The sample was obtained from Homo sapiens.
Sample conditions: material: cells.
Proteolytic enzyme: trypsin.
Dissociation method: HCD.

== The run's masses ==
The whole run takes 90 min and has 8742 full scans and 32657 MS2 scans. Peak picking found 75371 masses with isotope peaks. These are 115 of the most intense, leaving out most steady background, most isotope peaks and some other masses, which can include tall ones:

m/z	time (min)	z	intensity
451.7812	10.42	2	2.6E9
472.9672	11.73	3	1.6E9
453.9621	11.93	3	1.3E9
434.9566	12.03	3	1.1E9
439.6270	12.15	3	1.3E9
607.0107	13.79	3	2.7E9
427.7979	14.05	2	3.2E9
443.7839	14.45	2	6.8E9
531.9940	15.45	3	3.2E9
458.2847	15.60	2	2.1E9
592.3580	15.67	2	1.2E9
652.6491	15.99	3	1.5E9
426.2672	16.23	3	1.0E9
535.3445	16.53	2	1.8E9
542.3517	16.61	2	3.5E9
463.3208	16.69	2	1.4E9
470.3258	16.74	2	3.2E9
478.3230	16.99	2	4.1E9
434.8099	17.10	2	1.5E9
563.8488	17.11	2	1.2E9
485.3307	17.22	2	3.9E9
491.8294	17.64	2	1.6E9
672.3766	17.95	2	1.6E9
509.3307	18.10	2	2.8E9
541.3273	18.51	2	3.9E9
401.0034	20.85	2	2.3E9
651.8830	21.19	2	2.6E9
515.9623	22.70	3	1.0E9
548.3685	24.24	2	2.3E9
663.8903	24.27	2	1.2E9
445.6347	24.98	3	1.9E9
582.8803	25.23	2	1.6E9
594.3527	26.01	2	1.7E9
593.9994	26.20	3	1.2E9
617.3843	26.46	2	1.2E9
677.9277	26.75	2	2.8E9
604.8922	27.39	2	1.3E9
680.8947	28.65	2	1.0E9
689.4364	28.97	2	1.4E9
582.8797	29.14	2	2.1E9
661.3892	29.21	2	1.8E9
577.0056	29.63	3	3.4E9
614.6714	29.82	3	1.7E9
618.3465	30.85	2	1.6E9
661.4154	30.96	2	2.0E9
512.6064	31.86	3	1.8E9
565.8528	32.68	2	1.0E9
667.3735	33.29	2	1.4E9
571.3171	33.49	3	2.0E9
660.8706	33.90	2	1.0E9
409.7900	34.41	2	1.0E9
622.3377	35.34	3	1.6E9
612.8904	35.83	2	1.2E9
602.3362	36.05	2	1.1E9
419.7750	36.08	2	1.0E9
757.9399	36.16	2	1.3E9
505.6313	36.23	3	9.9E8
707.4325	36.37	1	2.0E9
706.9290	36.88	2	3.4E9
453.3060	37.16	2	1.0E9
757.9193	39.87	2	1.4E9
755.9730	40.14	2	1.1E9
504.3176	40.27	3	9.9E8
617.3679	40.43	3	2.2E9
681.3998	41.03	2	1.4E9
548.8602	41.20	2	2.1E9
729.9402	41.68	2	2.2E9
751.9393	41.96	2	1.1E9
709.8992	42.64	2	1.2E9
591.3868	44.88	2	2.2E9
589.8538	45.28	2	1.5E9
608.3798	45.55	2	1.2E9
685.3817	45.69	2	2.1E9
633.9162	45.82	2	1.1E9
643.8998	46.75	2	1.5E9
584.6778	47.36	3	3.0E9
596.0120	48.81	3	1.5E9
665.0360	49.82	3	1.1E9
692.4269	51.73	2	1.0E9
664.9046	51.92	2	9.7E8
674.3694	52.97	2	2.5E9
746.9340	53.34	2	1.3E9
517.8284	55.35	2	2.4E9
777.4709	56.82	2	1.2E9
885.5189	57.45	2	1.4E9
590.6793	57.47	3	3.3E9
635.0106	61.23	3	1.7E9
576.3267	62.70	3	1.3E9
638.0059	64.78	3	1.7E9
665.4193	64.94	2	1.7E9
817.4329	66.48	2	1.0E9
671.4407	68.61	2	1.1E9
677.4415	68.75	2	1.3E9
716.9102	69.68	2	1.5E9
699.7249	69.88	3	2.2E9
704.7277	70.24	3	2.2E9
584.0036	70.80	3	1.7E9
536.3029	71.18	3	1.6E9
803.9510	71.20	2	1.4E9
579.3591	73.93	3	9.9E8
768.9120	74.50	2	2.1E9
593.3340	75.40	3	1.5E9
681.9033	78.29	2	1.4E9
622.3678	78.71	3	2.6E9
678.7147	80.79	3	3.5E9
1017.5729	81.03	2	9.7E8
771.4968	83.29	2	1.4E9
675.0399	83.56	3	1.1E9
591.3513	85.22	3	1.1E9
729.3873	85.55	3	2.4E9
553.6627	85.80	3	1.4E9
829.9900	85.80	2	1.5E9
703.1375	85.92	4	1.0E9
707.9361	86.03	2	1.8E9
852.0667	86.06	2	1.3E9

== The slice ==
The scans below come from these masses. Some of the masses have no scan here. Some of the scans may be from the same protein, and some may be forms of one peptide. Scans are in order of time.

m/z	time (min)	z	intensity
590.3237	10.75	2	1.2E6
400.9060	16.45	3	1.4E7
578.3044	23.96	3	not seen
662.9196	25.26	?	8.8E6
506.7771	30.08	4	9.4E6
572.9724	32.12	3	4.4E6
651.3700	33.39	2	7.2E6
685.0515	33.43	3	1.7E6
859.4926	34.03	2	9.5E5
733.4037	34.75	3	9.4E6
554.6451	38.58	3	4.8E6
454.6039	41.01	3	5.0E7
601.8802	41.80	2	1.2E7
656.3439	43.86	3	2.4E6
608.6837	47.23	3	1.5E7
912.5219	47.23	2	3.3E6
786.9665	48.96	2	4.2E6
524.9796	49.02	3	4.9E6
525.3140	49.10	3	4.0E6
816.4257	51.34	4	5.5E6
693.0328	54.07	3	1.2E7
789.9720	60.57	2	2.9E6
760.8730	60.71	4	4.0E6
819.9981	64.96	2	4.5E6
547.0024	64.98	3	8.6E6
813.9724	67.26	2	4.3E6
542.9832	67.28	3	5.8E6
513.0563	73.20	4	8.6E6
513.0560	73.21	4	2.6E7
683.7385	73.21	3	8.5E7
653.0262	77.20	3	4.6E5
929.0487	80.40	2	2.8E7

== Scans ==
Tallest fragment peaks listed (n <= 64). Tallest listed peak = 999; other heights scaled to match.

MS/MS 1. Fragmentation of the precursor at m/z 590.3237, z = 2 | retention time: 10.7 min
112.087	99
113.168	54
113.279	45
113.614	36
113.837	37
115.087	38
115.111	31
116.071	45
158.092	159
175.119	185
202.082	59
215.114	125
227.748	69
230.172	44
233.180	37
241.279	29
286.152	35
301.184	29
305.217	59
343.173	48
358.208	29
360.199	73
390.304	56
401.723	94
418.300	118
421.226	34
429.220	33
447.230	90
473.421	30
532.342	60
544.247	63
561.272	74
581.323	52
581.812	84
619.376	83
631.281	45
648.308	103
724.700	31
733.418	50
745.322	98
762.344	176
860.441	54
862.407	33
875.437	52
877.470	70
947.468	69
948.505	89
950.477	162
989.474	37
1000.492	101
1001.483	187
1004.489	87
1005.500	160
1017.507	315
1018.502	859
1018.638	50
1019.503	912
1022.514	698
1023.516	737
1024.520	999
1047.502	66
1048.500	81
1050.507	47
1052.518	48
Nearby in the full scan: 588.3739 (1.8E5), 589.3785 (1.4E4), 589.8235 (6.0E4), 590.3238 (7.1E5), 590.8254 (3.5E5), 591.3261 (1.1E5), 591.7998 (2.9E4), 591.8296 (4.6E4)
Fragment ions: 175.119: y1 | 360.199: y4 | 447.230: y5 | 561.272: y6 | 648.308: y7 | 762.344: y8 | 418.300: b1 | 532.342: b2 | 619.376: b3 | 733.418: b4 | 877.470: b6 | 948.505: b7 | 158.092: y1-NH3 | 215.114: y2-NH3 | 286.152: y3-NH3 | 343.173: y4-NH3 | 429.220: y5-H2O | 544.247: y6-NH3 | 631.281: y7-NH3 | 745.322: y8-NH3 | 860.441: b6-NH3 | 390.304: a1 | 581.323: prec-H2O²⁺ | 581.812: prec-NH3²⁺ | 112.087: Imm-R-NH3 | 305.217: tag ion
Sequence: (tmtpro)-LNSNSGAGR
Estimated confidence: near certain, 99%
Not ruled out: none close

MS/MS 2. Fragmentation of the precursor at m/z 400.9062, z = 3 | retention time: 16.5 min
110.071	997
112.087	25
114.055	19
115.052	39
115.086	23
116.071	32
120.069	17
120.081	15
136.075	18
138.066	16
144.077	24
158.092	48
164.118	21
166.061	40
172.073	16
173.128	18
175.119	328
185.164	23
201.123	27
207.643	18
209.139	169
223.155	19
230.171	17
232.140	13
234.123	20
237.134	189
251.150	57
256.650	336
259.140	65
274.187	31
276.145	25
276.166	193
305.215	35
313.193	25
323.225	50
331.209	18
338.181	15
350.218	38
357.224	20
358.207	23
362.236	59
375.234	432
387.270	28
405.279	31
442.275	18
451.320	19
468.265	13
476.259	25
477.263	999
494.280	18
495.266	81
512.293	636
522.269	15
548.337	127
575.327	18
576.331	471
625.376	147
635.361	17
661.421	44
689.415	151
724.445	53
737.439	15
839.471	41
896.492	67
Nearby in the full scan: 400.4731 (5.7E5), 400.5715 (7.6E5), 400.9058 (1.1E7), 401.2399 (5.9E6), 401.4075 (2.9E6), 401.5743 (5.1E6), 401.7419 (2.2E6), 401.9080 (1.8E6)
Fragment ions: 175.119: y1 | 276.166: y2 | 375.234: y3 | 512.293: y4 | 256.650: y4²⁺ | 625.376: y5 | 313.193: y5²⁺ | 724.445: y6 | 839.471: y7 | 362.236: b1 | 477.263: b2 | 576.331: b3 | 689.415: b4 | 158.092: y1-NH3 | 259.140: y2-NH3 | 357.224: y3-H2O | 358.207: y3-NH3 | 494.280: y4-H2O | 495.266: y4-NH3 | 548.337: a3 | 661.421: a4 | 173.128: internal VT-CO | 201.123: internal VT | 209.139: internal HV-CO | 223.155: internal IH-CO | 237.134: internal HV | 251.150: internal IH | 338.181: internal HVT | 350.218: internal VIH | 110.071: Imm-H | 112.087: Imm-R-NH3 | 305.215: tag ion
Sequence: (tmtpro)-GDVIHVTR
Estimated confidence: near certain, 99%
Not ruled out: none close

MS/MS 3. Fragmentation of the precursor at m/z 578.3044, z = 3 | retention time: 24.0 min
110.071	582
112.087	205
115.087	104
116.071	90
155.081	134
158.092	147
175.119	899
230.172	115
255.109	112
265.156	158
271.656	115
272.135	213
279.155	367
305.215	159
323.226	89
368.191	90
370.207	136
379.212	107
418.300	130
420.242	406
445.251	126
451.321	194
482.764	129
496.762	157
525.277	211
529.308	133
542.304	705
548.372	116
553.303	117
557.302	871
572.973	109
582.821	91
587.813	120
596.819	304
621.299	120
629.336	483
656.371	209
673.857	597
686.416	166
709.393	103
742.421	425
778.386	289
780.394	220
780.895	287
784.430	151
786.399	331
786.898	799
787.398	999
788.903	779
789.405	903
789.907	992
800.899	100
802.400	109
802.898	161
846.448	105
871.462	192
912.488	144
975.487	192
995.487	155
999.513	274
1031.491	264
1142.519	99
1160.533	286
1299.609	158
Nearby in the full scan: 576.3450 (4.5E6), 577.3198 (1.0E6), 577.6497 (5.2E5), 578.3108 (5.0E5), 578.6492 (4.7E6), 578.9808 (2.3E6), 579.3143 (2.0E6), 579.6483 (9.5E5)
Fragment ions: 175.119: y1 | 621.299: y5 | 420.242: b1 | 557.302: b2 | 279.155: b2²⁺ | 379.212: b4²⁺ | 158.092: y1-NH3 | 656.371: y6-CH4SO | 784.430: y7-CH4SO | 912.488: y8-CH4SO | 370.207: b4-H2O²⁺ | 529.308: a2 | 110.071: Imm-H | 112.087: Imm-R-NH3 | 305.215: tag ion
Sequence: (tmtpro)-DHLSQQVGM(ox)LER
Estimated confidence: very likely, 90%
Not ruled out: none close

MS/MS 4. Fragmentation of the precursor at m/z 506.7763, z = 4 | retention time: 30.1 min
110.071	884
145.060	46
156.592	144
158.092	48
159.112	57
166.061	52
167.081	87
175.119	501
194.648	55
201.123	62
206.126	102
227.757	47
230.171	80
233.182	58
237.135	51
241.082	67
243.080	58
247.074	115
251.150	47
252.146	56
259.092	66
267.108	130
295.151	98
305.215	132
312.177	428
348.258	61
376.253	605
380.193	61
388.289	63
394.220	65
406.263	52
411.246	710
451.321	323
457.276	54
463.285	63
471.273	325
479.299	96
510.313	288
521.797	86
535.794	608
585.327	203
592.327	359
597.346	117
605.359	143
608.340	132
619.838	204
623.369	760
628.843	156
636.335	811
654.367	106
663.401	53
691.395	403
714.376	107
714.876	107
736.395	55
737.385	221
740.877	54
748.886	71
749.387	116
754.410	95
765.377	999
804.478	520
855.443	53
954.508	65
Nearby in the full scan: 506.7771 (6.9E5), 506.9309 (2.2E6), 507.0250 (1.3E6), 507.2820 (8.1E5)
Fragment ions: 175.119: y1 | 312.177: y2 | 156.592: y2²⁺ | 411.246: y3 | 206.126: y3²⁺ | 510.313: y4 | 597.346: y5 | 654.367: y6 | 855.443: y8 | 954.508: y9 | 406.263: b1 | 463.285: b2 | 592.327: b3 | 691.395: b4 | 804.478: b5 | 471.273: b6²⁺ | 535.794: b7²⁺ | 585.327: b8²⁺ | 628.843: b9²⁺ | 714.376: b11²⁺ | 158.092: y1-NH3 | 295.151: y2-NH3 | 394.220: y3-NH3 | 619.838: b9-H2O²⁺ | 748.886: b12-H2O²⁺ | 663.401: a4 | 145.060: internal GS | 237.135: internal VH | 251.150: internal LH | 267.108: internal HE | 380.193: internal LHE | 110.071: Imm-H | 305.215: tag ion | 714.876: b11²⁺+i | 749.387: b12-H2O²⁺+i
Sequence: (tmtpro)-TGEVLHEVSNGSVVHR
Estimated confidence: near certain, 99%
Not ruled out: none close

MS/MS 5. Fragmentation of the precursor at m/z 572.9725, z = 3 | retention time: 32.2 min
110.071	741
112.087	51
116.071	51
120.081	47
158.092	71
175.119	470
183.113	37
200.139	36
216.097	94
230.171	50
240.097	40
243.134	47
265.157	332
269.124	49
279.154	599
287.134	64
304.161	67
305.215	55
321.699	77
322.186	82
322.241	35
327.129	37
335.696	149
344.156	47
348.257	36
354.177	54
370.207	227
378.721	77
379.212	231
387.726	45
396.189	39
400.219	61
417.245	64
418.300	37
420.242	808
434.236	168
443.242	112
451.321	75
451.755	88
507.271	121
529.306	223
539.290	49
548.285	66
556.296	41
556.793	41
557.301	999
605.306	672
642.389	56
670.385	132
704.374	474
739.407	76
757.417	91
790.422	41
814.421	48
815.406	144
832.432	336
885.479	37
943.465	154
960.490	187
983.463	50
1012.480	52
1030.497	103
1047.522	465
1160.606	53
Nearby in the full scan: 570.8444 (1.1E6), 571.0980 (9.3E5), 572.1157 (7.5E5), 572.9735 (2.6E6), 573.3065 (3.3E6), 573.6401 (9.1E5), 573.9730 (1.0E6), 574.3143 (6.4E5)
Compared with scan 3, this peptide measures about 16.00 Da lighter. The peaks in common include scan 3's b1, b2, b2²⁺, b4²⁺ and y1. Shifted by that mass: scan 3's y5 to 605.306.
Fragment ions: 175.119: y1 | 304.161: y2 | 417.245: y3 | 548.285: y4 | 605.306: y5 | 704.374: y6 | 832.432: y7 | 960.490: y8 | 1047.522: y9 | 1160.606: y10 | 420.242: b1 | 557.301: b2 | 279.154: b2²⁺ | 670.385: b3 | 335.696: b3²⁺ | 757.417: b4 | 379.212: b4²⁺ | 885.479: b5 | 443.242: b5²⁺ | 507.271: b6²⁺ | 158.092: y1-NH3 | 287.134: y2-NH3 | 400.219: y3-NH3 | 814.421: y7-H2O | 815.406: y7-NH3 | 943.465: y8-NH3 | 1030.497: y9-NH3 | 539.290: b2-H2O | 739.407: b4-H2O | 370.207: b4-H2O²⁺ | 434.236: b5-H2O²⁺ | 529.306: a2 | 642.389: a3 | 216.097: internal SQ | 243.134: internal LE | 344.156: internal SQQ | 110.071: Imm-H | 112.087: Imm-R-NH3 | 305.215: tag ion
Sequence: (tmtpro)-DHLSQQVGMLER
Estimated confidence: near certain, 99%
Not ruled out: none close

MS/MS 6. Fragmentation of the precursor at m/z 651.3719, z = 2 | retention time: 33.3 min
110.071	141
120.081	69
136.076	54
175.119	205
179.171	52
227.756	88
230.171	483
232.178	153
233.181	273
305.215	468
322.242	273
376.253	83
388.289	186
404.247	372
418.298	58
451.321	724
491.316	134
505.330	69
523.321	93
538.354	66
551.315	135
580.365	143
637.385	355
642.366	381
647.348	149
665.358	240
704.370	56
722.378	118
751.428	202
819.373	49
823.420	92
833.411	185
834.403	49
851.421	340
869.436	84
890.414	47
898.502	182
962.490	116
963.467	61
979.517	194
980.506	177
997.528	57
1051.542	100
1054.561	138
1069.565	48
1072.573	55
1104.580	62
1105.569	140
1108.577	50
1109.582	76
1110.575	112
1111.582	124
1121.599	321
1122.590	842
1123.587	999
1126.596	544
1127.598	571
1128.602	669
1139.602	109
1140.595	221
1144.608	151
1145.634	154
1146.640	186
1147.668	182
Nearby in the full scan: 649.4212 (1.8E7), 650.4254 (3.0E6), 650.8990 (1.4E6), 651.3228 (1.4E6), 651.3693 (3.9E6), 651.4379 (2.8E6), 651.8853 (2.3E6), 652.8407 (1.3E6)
Fragment ions: 451.321: y1 | 580.365: y2 | 637.385: y3 | 376.253: b1 | 665.358: b4 | 722.378: b5 | 851.421: b6 | 647.348: b4-H2O | 704.370: b5-H2O | 833.411: b6-H2O | 642.366: prec-H2O²⁺ | 305.215: tag ion
Sequence: (tmtpro)-AAAM(ox)GEK(tmtpro)
Estimated confidence: very likely, 90%
Not ruled out: none close

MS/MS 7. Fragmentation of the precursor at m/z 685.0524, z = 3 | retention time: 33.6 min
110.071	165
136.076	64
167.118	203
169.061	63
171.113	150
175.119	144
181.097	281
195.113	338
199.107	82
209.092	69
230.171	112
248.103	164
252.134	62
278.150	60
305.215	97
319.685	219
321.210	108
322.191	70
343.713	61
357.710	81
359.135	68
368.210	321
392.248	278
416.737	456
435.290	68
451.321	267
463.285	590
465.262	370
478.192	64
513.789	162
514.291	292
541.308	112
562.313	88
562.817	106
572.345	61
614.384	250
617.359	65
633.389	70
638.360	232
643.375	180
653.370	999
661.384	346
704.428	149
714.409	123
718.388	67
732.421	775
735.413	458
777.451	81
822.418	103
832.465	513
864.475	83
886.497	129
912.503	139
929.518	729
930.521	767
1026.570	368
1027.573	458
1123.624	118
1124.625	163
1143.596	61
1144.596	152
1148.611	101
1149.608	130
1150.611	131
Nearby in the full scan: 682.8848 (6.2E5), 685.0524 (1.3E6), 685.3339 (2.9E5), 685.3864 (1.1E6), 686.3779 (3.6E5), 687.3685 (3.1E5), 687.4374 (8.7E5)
Fragment ions: 175.119: y1 | 541.308: y5 | 638.360: y6 | 319.685: y6²⁺ | 735.413: y7 | 368.210: y7²⁺ | 832.465: y8 | 416.737: y8²⁺ | 929.518: y9 | 465.262: y9²⁺ | 1026.570: y10 | 513.789: y10²⁺ | 1123.624: y11 | 562.313: y11²⁺ | 392.248: b1 | 463.285: b2 | 661.384: b4 | 732.421: b5 | 930.521: b7 | 1027.573: b8 | 1124.625: b9 | 718.388: y7-NH3 | 643.375: b4-H2O | 714.409: b5-H2O | 912.503: b7-H2O | 435.290: a2 | 633.389: a4 | 704.428: a5 | 167.118: internal PP-CO | 171.113: internal PT-CO | 181.097: internal PT-H2O | 195.113: internal PP | 199.107: internal PT | 305.215: tag ion | 562.817: y11²⁺+i
Sequence: (tmtpro)-SAPTAPTPPPPPPPATPR
Estimated confidence: near certain, 99%
Not ruled out: none close

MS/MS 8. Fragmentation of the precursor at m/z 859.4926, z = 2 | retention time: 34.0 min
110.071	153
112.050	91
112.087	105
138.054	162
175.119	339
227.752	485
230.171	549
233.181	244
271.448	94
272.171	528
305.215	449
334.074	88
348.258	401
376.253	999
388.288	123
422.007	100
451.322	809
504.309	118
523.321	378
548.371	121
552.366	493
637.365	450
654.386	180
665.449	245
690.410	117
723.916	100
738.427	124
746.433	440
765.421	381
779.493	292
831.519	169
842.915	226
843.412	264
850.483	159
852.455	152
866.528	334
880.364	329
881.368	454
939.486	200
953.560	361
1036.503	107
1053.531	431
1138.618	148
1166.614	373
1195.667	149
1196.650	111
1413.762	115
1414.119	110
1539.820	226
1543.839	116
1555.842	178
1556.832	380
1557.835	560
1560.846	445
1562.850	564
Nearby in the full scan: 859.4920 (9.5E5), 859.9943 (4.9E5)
Fragment ions: 451.322: y1 | 552.366: y2 | 665.449: y3 | 779.493: y4 | 866.528: y5 | 953.560: y6 | 1195.667: y8 | 376.253: b1 | 523.321: b2 | 637.365: b3 | 765.421: b4 | 852.455: b5 | 939.486: b6 | 1053.531: b7 | 1166.614: b8 | 1036.503: b7-NH3 | 348.258: a1 | 1138.618: a8 | 850.483: prec-H2O²⁺ | 305.215: tag ion
Sequence: (tmtpro)-AFNQSSNLTK(tmtpro)
Estimated confidence: near certain, 99%
Not ruled out: none close

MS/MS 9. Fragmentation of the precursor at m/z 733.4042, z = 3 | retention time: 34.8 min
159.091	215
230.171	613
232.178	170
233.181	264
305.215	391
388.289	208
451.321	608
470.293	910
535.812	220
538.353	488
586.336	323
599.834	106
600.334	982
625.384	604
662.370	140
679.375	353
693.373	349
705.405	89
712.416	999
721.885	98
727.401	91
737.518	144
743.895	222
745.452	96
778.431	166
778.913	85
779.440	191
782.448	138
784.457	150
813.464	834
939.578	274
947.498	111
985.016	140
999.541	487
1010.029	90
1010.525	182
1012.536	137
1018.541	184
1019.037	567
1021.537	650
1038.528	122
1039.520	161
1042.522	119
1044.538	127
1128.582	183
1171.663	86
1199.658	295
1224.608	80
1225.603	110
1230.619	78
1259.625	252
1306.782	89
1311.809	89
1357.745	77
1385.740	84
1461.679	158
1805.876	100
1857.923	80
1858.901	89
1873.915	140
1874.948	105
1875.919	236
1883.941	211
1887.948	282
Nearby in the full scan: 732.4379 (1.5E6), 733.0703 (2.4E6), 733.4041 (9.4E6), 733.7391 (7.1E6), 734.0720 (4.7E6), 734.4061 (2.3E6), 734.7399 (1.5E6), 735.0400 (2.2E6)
Fragment ions: 451.321: y1 | 538.353: y2 | 625.384: y3 | 712.416: y4 | 813.464: y5 | 999.541: y6 | 1128.582: y7 | 1259.625: y8 | 1461.679: y10 | 737.518: b1 | 939.578: b3 | 470.293: b3²⁺ | 535.812: b4²⁺ | 1199.658: b5 | 600.334: b5²⁺ | 1385.740: b6 | 693.373: b6²⁺ | 743.895: b7²⁺ | 1171.663: a5 | 1357.745: a6 | 727.401: prec-H2O³⁺ | 159.091: Imm-W | 305.215: tag ion
Sequence: (tmtpro)-K(tmtpro)SDMEWTSSSK(tmtpro)
Estimated confidence: near certain, 99%
Not ruled out: none close

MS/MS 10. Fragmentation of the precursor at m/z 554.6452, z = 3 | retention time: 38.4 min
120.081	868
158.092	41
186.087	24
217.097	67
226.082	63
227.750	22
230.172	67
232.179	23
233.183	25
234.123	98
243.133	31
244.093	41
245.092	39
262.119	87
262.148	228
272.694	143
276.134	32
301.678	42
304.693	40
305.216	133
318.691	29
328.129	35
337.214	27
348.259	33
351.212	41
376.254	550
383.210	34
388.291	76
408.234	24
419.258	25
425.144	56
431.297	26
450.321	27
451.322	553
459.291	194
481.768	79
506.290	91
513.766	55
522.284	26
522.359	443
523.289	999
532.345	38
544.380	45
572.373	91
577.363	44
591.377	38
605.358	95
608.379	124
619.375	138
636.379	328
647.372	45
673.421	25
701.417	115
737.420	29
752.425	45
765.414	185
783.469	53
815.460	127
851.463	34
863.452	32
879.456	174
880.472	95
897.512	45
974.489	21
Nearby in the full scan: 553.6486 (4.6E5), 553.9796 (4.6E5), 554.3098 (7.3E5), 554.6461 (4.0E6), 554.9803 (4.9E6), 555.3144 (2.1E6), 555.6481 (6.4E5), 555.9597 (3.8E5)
Fragment ions: 451.322: y1 | 522.359: y2 | 783.469: y4 | 897.512: y5 | 376.254: b1 | 523.289: b2 | 636.379: b3 | 765.414: b4 | 879.456: b5 | 619.375: y3-NH3 | 459.291: b2-CH4SO | 572.373: b3-CH4SO | 701.417: b4-CH4SO | 815.460: b5-CH4SO | 348.259: a1 | 608.379: a3 | 737.420: a4 | 851.463: a5 | 158.092: internal NA-CO | 186.087: internal NA | 226.082: internal EN-H2O | 234.123: internal NF-CO | 243.133: internal IE | 244.093: internal EN | 262.119: internal NF | 120.081: Imm-F | 305.216: tag ion
Sequence: (tmtpro)-AM(ox)IENFNAK(tmtpro)
Estimated confidence: near certain, 99%
Not ruled out: none close

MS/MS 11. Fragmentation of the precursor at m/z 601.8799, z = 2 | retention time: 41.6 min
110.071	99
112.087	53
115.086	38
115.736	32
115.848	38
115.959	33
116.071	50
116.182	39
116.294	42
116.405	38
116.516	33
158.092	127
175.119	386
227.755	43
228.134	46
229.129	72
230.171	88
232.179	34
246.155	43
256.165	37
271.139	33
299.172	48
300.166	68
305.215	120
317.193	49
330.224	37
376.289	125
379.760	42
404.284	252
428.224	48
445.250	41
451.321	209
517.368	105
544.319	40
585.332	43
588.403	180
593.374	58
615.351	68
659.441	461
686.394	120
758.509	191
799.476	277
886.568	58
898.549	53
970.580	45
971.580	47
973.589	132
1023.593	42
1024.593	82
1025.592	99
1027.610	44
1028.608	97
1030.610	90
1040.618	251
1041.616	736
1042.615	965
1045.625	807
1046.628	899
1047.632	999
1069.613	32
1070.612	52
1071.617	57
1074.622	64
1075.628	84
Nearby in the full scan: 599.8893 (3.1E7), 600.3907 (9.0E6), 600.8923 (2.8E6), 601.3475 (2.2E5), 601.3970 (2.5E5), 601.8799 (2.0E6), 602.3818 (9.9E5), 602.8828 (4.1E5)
Fragment ions: 175.119: y1 | 246.155: y2 | 317.193: y3 | 445.250: y4 | 544.319: y5 | 615.351: y6 | 686.394: y7 | 799.476: y8 | 404.284: b1 | 517.368: b2 | 588.403: b3 | 659.441: b4 | 758.509: b5 | 886.568: b6 | 158.092: y1-NH3 | 229.129: y2-NH3 | 300.166: y3-NH3 | 428.224: y4-NH3 | 376.289: a1 | 256.165: internal LAA | 271.139: internal QAA | 299.172: internal AVQ | 112.087: Imm-R-NH3 | 305.215: tag ion
Sequence: (tmtpro)-VLAAVQAAR
Estimated confidence: near certain, 99%
Not ruled out: none close

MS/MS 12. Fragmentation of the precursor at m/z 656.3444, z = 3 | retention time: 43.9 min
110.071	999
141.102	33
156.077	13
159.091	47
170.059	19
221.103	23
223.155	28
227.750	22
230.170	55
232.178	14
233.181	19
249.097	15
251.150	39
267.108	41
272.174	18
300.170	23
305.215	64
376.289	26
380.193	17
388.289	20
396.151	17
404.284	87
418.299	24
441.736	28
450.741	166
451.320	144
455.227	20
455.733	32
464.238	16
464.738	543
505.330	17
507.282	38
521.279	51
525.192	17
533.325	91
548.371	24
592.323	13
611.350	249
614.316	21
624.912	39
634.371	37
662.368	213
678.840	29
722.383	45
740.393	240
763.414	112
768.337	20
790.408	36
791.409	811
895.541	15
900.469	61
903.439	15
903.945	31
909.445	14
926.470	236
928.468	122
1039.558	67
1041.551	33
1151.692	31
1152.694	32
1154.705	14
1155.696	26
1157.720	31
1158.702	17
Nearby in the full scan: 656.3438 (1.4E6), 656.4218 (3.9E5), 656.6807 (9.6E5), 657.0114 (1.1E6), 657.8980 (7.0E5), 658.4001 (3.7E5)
Fragment ions: 451.320: y1 | 611.350: y2 | 740.393: y3 | 926.470: y4 | 1039.558: y5 | 404.284: b1 | 533.325: b2 | 662.368: b3 | 791.409: b4 | 928.468: b5 | 464.738: b5²⁺ | 1041.551: b6 | 521.279: b6²⁺ | 614.316: b7²⁺ | 678.840: b8²⁺ | 722.383: y3-H2O | 909.445: y4-NH3 | 455.227: y4-NH3²⁺ | 455.733: b5-H2O²⁺ | 376.289: a1 | 505.330: a2 | 634.371: a3 | 763.414: a4 | 900.469: a5 | 223.155: internal HL-CO | 249.097: internal EH-H2O | 251.150: internal HL | 267.108: internal EH | 272.174: internal LW-CO | 300.170: internal LW | 380.193: internal EHL | 396.151: internal EEH | 525.192: internal EEEH | 110.071: Imm-H | 159.091: Imm-W | 305.215: tag ion
Sequence: (tmtpro)-VEEEHLWEC(cam)K(tmtpro)
Estimated confidence: near certain, 99%
Not ruled out: none close

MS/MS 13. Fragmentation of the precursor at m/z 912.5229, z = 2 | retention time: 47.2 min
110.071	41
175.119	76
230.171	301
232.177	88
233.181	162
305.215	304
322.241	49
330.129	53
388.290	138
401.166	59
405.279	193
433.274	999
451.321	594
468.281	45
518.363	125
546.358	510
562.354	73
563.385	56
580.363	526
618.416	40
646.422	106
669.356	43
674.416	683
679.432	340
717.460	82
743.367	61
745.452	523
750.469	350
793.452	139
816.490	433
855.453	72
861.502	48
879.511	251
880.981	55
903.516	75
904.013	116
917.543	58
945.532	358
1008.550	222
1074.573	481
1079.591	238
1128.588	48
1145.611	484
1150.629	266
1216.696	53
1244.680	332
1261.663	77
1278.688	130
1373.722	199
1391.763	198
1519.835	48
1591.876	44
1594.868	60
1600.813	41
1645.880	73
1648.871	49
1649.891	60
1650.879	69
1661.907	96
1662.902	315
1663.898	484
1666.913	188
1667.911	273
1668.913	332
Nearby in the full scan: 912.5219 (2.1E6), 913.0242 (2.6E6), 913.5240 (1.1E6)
Fragment ions: 451.321: y1 | 580.363: y2 | 679.432: y3 | 750.469: y4 | 879.511: y5 | 1008.550: y6 | 1079.591: y7 | 1150.629: y8 | 1278.688: y9 | 1391.763: y10 | 433.274: b1 | 546.358: b2 | 674.416: b3 | 745.452: b4 | 816.490: b5 | 945.532: b6 | 1074.573: b7 | 1145.611: b8 | 1244.680: b9 | 1373.722: b10 | 562.354: y2-H2O | 861.502: y5-H2O | 1261.663: y9-NH3 | 1128.588: b8-NH3 | 405.279: a1 | 518.363: a2 | 646.422: a3 | 717.460: a4 | 917.543: a6 | 903.516: prec-H2O²⁺ | 904.013: prec-NH3²⁺ | 330.129: internal AEE | 401.166: internal AAEE | 305.215: tag ion
Sequence: (tmtpro)-QLQAAEEAVEK(tmtpro)
Estimated confidence: near certain, 99%
Not ruled out: none close

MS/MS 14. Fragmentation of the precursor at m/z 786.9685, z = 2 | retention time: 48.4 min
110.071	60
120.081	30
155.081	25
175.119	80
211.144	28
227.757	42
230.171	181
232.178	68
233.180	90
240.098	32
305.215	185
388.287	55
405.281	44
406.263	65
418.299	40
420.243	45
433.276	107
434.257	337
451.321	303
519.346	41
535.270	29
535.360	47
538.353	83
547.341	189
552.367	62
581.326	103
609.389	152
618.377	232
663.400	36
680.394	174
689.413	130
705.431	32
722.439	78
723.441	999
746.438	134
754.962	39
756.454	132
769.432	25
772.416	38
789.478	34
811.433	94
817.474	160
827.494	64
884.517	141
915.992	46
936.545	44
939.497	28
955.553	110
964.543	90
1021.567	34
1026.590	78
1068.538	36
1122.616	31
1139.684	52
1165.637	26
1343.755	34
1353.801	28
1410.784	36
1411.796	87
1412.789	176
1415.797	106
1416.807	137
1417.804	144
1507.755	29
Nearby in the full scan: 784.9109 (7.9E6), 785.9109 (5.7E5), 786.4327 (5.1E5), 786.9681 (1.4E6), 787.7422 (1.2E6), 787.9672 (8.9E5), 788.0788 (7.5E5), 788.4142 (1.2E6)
Fragment ions: 451.321: y1 | 552.367: y2 | 609.389: y3 | 756.454: y4 | 827.494: y5 | 884.517: y6 | 955.553: y7 | 1026.590: y8 | 1139.684: y9 | 434.257: b1 | 547.341: b2 | 618.377: b3 | 689.413: b4 | 746.438: b5 | 817.474: b6 | 964.543: b7 | 1021.567: b8 | 1122.616: b9 | 406.263: a1 | 519.346: a2 | 789.478: a6 | 936.545: a7 | 120.081: Imm-F | 305.215: tag ion
Sequence: (tmtpro)-ELAAGAFGTK(tmtpro)
Estimated confidence: near certain, 99%
Not ruled out: none close

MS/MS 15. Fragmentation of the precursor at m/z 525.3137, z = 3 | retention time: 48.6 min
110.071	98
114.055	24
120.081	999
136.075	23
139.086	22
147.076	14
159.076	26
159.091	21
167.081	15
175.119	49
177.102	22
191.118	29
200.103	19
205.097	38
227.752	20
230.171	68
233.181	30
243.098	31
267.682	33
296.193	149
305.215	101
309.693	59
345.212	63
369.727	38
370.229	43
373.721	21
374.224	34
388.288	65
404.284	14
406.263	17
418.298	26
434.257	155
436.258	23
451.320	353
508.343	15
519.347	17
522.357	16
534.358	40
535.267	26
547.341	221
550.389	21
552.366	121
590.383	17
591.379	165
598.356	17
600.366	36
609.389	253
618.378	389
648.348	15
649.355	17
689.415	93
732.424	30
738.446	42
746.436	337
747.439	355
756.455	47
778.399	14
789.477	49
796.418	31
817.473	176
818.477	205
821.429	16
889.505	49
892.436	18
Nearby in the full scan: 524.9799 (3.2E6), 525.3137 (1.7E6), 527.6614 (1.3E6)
Fragment ions: 451.320: y1 | 552.366: y2 | 609.389: y3 | 756.455: y4 | 434.257: b1 | 547.341: b2 | 618.378: b3 | 689.415: b4 | 746.436: b5 | 817.473: b6 | 534.358: y2-H2O | 267.682: y2-H2O²⁺ | 591.379: y3-H2O | 296.193: y3-H2O²⁺ | 738.446: y4-H2O | 369.727: y4-H2O²⁺ | 600.366: b3-H2O | 406.263: a1 | 519.347: a2 | 590.383: a3 | 789.477: a6 | 159.076: internal GT | 177.102: internal FG-CO | 200.103: internal AAG | 205.097: internal FG | 120.081: Imm-F | 305.215: tag ion | 370.229: y4-H2O²⁺+i | 747.439: b5+i | 818.477: b6+i
Sequence: (tmtpro)-ELAAGAFGTK(tmtpro) isolated at M+1
Estimated confidence: near certain, 99%
Not ruled out: none close

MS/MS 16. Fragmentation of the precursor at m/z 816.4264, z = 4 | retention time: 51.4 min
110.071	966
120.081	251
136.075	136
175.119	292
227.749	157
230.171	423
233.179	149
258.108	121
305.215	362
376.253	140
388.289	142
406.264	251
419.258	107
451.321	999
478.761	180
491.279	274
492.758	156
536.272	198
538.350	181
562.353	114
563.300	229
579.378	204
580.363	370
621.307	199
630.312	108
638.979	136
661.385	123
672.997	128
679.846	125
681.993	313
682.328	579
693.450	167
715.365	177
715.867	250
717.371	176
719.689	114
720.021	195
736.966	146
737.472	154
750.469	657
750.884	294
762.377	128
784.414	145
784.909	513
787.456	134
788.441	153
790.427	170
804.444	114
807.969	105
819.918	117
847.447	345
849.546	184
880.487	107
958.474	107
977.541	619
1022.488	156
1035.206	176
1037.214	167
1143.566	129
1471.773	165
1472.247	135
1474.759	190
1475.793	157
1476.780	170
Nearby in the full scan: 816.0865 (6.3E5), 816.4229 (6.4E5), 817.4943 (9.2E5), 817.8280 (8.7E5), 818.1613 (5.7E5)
Fragment ions: 451.321: y1 | 580.363: y2 | 693.450: y3 | 750.469: y4 | 419.258: b1 | 661.385: b3 | 790.427: b4 | 847.447: b5 | 492.758: b6²⁺ | 536.272: b7²⁺ | 630.312: b9²⁺ | 679.846: b10²⁺ | 715.365: b11²⁺ | 750.884: b12²⁺ | 638.979: b15³⁺ | 1022.488: b16²⁺ | 681.993: b16³⁺ | 719.689: b17³⁺ | 762.377: b18³⁺ | 562.353: y2-H2O | 621.307: b9-H2O²⁺ | 258.108: internal QE | 110.071: Imm-H | 136.075: Imm-Y | 305.215: tag ion | 682.328: b16³⁺+i | 715.867: b11²⁺+i | 720.021: b17³⁺+i
Sequence: (tmtpro)-NLEEGHSSTVAAHYNELQEVGLEK(tmtpro)
Estimated confidence: near certain, 99%
Not ruled out: none close

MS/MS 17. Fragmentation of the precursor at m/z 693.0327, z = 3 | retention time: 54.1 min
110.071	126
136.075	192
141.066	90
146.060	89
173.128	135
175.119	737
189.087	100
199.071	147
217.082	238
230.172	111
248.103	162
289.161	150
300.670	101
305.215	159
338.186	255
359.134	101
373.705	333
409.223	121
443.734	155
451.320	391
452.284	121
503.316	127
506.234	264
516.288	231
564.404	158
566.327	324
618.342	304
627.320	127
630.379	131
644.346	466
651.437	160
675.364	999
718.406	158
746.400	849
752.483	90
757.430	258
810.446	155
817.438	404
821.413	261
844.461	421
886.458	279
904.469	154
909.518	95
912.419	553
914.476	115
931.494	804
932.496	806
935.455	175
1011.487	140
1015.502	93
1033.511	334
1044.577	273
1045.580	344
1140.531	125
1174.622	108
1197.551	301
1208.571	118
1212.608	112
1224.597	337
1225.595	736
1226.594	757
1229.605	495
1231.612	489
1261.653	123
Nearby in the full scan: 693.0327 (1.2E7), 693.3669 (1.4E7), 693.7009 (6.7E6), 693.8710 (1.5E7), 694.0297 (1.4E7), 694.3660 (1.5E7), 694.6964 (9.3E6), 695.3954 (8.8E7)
Fragment ions: 175.119: y1 | 289.161: y2 | 516.288: y4 | 644.346: y5 | 757.430: y6 | 844.461: y7 | 931.494: y8 | 1044.577: y9 | 503.316: b2 | 618.342: b3 | 675.364: b4 | 746.400: b5 | 817.438: b6 | 904.469: b7 | 1033.511: b8 | 627.320: y5-NH3 | 914.476: y8-NH3 | 886.458: b7-H2O | 1015.502: b8-H2O | 718.406: a5 | 189.087: internal TD-CO | 199.071: internal TD-H2O | 217.082: internal TD | 305.215: tag ion | 932.496: y8+i | 1045.580: y9+i
Sequence: (tmtpro)-PTDGAASELSSIQNLNR
Estimated confidence: near certain, 99%
Not ruled out: none close

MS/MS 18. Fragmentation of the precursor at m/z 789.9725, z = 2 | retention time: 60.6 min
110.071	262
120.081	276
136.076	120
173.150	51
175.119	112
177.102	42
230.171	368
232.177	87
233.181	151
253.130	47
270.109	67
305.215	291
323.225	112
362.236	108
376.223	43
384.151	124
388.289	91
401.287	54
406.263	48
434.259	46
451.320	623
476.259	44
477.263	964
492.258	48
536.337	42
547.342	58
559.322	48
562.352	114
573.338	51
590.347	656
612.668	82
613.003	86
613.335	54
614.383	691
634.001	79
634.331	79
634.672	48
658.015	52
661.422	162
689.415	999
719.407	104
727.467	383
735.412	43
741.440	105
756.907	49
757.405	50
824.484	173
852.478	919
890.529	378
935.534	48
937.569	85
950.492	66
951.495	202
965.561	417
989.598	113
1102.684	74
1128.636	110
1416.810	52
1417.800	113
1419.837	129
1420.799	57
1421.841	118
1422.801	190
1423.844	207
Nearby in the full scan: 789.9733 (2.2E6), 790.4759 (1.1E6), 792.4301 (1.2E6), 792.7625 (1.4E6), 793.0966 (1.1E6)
Fragment ions: 451.320: y1 | 614.383: y2 | 727.467: y3 | 890.529: y4 | 989.598: y5 | 1102.684: y6 | 362.236: b1 | 477.263: b2 | 590.347: b3 | 689.415: b4 | 852.478: b5 | 965.561: b6 | 562.352: a3 | 661.422: a4 | 824.484: a5 | 937.569: a6 | 376.223: internal IVY | 136.076: Imm-Y | 305.215: tag ion
Sequence: (tmtpro)-GDIVYIYK(tmtpro)
Estimated confidence: near certain, 99%
Not ruled out: none close

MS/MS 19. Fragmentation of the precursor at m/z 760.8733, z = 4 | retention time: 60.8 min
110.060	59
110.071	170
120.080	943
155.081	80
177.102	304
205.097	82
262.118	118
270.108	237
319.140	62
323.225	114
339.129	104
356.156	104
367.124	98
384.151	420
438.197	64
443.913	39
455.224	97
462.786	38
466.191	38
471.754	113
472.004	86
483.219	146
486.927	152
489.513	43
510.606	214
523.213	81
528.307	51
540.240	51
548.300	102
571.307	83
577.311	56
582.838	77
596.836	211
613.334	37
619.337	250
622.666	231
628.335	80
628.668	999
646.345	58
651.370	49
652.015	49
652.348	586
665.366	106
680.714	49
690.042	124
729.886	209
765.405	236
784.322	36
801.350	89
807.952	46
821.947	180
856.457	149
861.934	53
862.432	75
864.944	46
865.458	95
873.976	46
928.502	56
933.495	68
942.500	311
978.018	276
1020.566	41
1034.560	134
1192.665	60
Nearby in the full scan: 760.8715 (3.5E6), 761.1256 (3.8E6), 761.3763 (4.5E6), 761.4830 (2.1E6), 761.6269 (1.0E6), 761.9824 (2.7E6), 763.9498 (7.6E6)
Fragment ions: nothing assigned
Sequence: none found

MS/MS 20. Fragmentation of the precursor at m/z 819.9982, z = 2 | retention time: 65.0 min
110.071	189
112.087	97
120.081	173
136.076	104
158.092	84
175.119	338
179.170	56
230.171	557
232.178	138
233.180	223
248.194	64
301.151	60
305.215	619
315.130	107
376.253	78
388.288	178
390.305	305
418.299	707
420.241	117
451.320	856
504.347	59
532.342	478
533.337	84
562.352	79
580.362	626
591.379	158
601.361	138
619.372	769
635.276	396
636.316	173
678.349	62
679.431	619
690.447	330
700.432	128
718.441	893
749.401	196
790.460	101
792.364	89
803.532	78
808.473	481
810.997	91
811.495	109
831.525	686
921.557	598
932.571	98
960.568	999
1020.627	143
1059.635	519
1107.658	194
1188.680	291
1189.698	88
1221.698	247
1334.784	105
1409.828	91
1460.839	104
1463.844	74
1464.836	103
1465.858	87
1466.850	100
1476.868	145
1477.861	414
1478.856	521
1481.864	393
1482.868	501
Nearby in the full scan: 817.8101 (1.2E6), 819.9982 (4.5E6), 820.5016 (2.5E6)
Fragment ions: 451.320: y1 | 580.362: y2 | 679.431: y3 | 808.473: y4 | 921.557: y5 | 1020.627: y6 | 1107.658: y7 | 1221.698: y8 | 418.299: b1 | 532.342: b2 | 619.372: b3 | 718.441: b4 | 831.525: b5 | 960.568: b6 | 1059.635: b7 | 1188.680: b8 | 562.352: y2-H2O | 790.460: y4-H2O | 601.361: b3-H2O | 700.432: b4-H2O | 390.305: a1 | 504.347: a2 | 591.379: a3 | 690.447: a4 | 803.532: a5 | 932.571: a6 | 810.997: prec-H2O²⁺ | 301.151: internal NSV | 305.215: tag ion | 811.495: prec-H2O²⁺+i
Sequence: (tmtpro)-LNSVLEVEK(tmtpro)
Estimated confidence: near certain, 99%
Not ruled out: none close

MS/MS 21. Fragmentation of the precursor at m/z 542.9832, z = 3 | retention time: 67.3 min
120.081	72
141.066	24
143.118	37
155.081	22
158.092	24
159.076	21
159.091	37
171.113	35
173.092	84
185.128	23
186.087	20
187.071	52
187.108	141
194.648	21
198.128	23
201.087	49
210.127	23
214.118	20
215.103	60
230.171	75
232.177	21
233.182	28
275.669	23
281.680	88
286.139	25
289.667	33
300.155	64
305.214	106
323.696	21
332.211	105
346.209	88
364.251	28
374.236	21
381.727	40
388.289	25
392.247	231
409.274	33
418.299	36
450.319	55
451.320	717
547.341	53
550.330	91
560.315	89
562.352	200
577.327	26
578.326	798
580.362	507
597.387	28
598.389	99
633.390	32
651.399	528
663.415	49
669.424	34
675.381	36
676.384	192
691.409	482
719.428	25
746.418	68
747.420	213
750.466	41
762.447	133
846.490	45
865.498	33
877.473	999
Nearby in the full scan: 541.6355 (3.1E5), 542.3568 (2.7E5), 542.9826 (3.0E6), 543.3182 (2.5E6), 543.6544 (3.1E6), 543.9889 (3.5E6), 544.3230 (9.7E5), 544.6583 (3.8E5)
Fragment ions: 451.320: y1 | 580.362: y2 | 651.399: y3 | 750.466: y4 | 865.498: y5 | 392.247: b1 | 578.326: b2 | 691.409: b3 | 762.447: b4 | 877.473: b5 | 562.352: y2-H2O | 281.680: y2-H2O²⁺ | 633.390: y3-H2O | 560.315: b2-H2O | 364.251: a1 | 550.330: a2 | 663.415: a3 | 143.118: internal VA-CO | 159.076: internal AD-CO | 171.113: internal VA | 173.092: internal AE-CO | 185.128: internal LA | 187.071: internal AD | 187.108: internal DV-CO | 201.087: internal AE | 215.103: internal DV | 286.139: internal ADV | 300.155: internal LAD | 159.091: Imm-W | 305.214: tag ion
Sequence: (tmtpro)-SWLADVAEK(tmtpro)
Estimated confidence: near certain, 99%
Not ruled out: none close

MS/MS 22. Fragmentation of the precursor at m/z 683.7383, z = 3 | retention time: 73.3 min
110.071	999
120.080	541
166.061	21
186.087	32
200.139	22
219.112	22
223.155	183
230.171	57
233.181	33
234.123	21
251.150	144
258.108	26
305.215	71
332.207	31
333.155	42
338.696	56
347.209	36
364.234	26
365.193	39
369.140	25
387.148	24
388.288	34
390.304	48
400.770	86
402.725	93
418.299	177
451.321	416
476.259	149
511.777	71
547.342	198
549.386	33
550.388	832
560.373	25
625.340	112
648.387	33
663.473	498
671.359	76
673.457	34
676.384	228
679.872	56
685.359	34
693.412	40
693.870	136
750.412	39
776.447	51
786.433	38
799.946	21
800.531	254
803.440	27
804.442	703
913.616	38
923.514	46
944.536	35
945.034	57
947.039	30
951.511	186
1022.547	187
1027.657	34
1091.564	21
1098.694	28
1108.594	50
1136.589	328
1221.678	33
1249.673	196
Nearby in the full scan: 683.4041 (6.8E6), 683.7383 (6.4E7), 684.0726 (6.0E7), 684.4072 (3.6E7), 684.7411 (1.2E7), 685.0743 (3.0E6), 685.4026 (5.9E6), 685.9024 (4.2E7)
Fragment ions: 451.321: y1 | 550.388: y2 | 663.473: y3 | 800.531: y4 | 400.770: y4²⁺ | 913.616: y5 | 1027.657: y6 | 1098.694: y7 | 418.299: b1 | 547.342: b2 | 676.384: b3 | 804.442: b4 | 951.511: b5 | 1022.547: b6 | 1136.589: b7 | 1249.673: b8 | 693.870: b9²⁺ | 750.412: b10²⁺ | 799.946: b11²⁺ | 786.433: b4-H2O | 685.359: b9-NH3²⁺ | 390.304: a1 | 648.387: a3 | 776.447: a4 | 923.514: a5 | 1108.594: a7 | 1221.678: a8 | 186.087: internal AN | 219.112: internal FA | 223.155: internal LH-CO | 251.150: internal LH | 258.108: internal EQ | 333.155: internal FAN | 364.234: internal LHI | 365.193: internal NLH | 369.140: internal EEQ-H2O | 387.148: internal EEQ | 110.071: Imm-H | 120.080: Imm-F | 305.215: tag ion
Sequence: (tmtpro)-IEEQFANLHIVK(tmtpro)
Estimated confidence: near certain, 99%
Not ruled out: none close

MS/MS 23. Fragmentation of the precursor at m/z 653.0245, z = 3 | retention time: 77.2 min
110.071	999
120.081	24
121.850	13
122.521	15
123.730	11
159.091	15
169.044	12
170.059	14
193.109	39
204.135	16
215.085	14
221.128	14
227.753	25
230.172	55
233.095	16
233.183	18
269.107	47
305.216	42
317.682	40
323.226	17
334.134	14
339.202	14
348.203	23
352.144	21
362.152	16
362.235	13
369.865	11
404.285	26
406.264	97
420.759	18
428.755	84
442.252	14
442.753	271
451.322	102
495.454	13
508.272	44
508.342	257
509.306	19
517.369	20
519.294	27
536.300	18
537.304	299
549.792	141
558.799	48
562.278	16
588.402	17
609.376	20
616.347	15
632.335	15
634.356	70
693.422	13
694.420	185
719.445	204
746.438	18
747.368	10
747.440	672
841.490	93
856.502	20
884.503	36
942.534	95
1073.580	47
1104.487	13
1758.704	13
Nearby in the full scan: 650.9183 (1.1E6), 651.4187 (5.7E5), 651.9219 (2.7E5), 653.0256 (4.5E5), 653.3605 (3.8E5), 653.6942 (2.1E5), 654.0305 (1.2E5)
Fragment ions: 451.322: y1 | 508.342: y2 | 694.420: y3 | 841.490: y4 | 942.534: y5 | 1073.580: y6 | 406.264: b1 | 537.304: b2 | 634.356: b3 | 747.440: b4 | 884.503: b5 | 442.753: b5²⁺ | 508.272: b6²⁺ | 558.799: b7²⁺ | 632.335: b8²⁺ | 339.202: y3-NH3²⁺ | 519.294: b2-H2O | 616.347: b3-H2O | 549.792: b7-H2O²⁺ | 509.306: a2 | 719.445: a4 | 856.502: a5 | 215.085: internal MT-H2O | 233.095: internal MT | 269.107: internal HM | 348.203: internal PLH | 110.071: Imm-H | 120.081: Imm-F | 159.091: Imm-W | 305.216: tag ion
Sequence: (tmtpro)-TMPLHMTFWGK(tmtpro)
Estimated confidence: very likely, 90%
Not ruled out: none close

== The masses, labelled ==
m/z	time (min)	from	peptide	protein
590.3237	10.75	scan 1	(tmtpro)-LNSNSGAGR	UBR5
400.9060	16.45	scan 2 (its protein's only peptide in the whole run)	(tmtpro)-GDVIHVTR	ARHGEF7 (or a close relative) (rests on one peptide)
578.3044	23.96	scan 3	(tmtpro)-DHLSQQVGM(ox)LER	FYCO1
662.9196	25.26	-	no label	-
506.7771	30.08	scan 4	(tmtpro)-TGEVLHEVSNGSVVHR	ZMYM3
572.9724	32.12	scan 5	(tmtpro)-DHLSQQVGMLER	FYCO1
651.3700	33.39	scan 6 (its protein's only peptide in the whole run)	(tmtpro)-AAAM(ox)GEK(tmtpro)	KSR1 (rests on one peptide)
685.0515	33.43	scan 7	(tmtpro)-SAPTAPTPPPPPPPATPR	ZMYM3
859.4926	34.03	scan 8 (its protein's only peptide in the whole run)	(tmtpro)-AFNQSSNLTK(tmtpro)	ZNF714 (or a close relative) (rests on one peptide)
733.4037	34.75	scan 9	(tmtpro)-K(tmtpro)SDMEWTSSSK(tmtpro)	HLTF
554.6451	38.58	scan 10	(tmtpro)-AM(ox)IENFNAK(tmtpro)	NAA10 (or a close relative)
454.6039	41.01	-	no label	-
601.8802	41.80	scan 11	(tmtpro)-VLAAVQAAR	MDN1
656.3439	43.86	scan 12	(tmtpro)-VEEEHLWEC(cam)K(tmtpro)	ZMYM3
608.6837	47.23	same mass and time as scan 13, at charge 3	(tmtpro)-QLQAAEEAVEK(tmtpro)	FYCO1
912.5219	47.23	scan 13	(tmtpro)-QLQAAEEAVEK(tmtpro)	FYCO1
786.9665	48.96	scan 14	(tmtpro)-ELAAGAFGTK(tmtpro)	HLTF
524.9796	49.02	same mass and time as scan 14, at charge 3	(tmtpro)-ELAAGAFGTK(tmtpro)	HLTF
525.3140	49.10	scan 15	(tmtpro)-ELAAGAFGTK(tmtpro) isolated at M+1	HLTF
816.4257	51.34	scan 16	(tmtpro)-NLEEGHSSTVAAHYNELQEVGLEK(tmtpro)	RNMT
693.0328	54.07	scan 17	(tmtpro)-PTDGAASELSSIQNLNR	MDN1
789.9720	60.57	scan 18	(tmtpro)-GDIVYIYK(tmtpro)	SORBS1
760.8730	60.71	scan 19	no label	-
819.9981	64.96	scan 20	(tmtpro)-LNSVLEVEK(tmtpro)	MDN1
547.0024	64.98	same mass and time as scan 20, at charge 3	(tmtpro)-LNSVLEVEK(tmtpro)	MDN1
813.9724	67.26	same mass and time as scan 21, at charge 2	(tmtpro)-SWLADVAEK(tmtpro)	TELO2
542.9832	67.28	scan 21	(tmtpro)-SWLADVAEK(tmtpro)	TELO2
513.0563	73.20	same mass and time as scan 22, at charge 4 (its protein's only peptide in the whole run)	(tmtpro)-IEEQFANLHIVK(tmtpro)	WDR89 (rests on one peptide)
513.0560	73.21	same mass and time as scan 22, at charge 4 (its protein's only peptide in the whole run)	(tmtpro)-IEEQFANLHIVK(tmtpro)	WDR89 (rests on one peptide)
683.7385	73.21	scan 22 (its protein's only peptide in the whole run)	(tmtpro)-IEEQFANLHIVK(tmtpro)	WDR89 (rests on one peptide)
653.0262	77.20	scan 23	(tmtpro)-TMPLHMTFWGK(tmtpro)	HLTF
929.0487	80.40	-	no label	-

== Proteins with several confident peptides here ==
- Scans 3, 5 and 13: 2 peptides of FYVE and coiled-coil domain-containing protein 1 (FYCO1, Q9BQS8). These scans cover residues 544-555 and 1038-1048 of its 1478 residues.
- Scans 4, 7 and 12: 3 peptides of Zinc finger MYM-type protein 3 (ZMYM3, Q14202). These scans cover residues 415-430, 811-828 and 1189-1198 of its 1370 residues.
- Scans 9, 14, 15 and 23: 3 peptides of Helicase-like transcription factor (HLTF, Q14527). These scans cover residues 143-153, 824-834 and 979-988 of its 1009 residues.
- Scans 11, 17 and 20: 3 peptides of Midasin (MDN1, Q9NU22). These scans cover residues 1481-1489, 4004-4020 and 5509-5517 of its 5596 residues.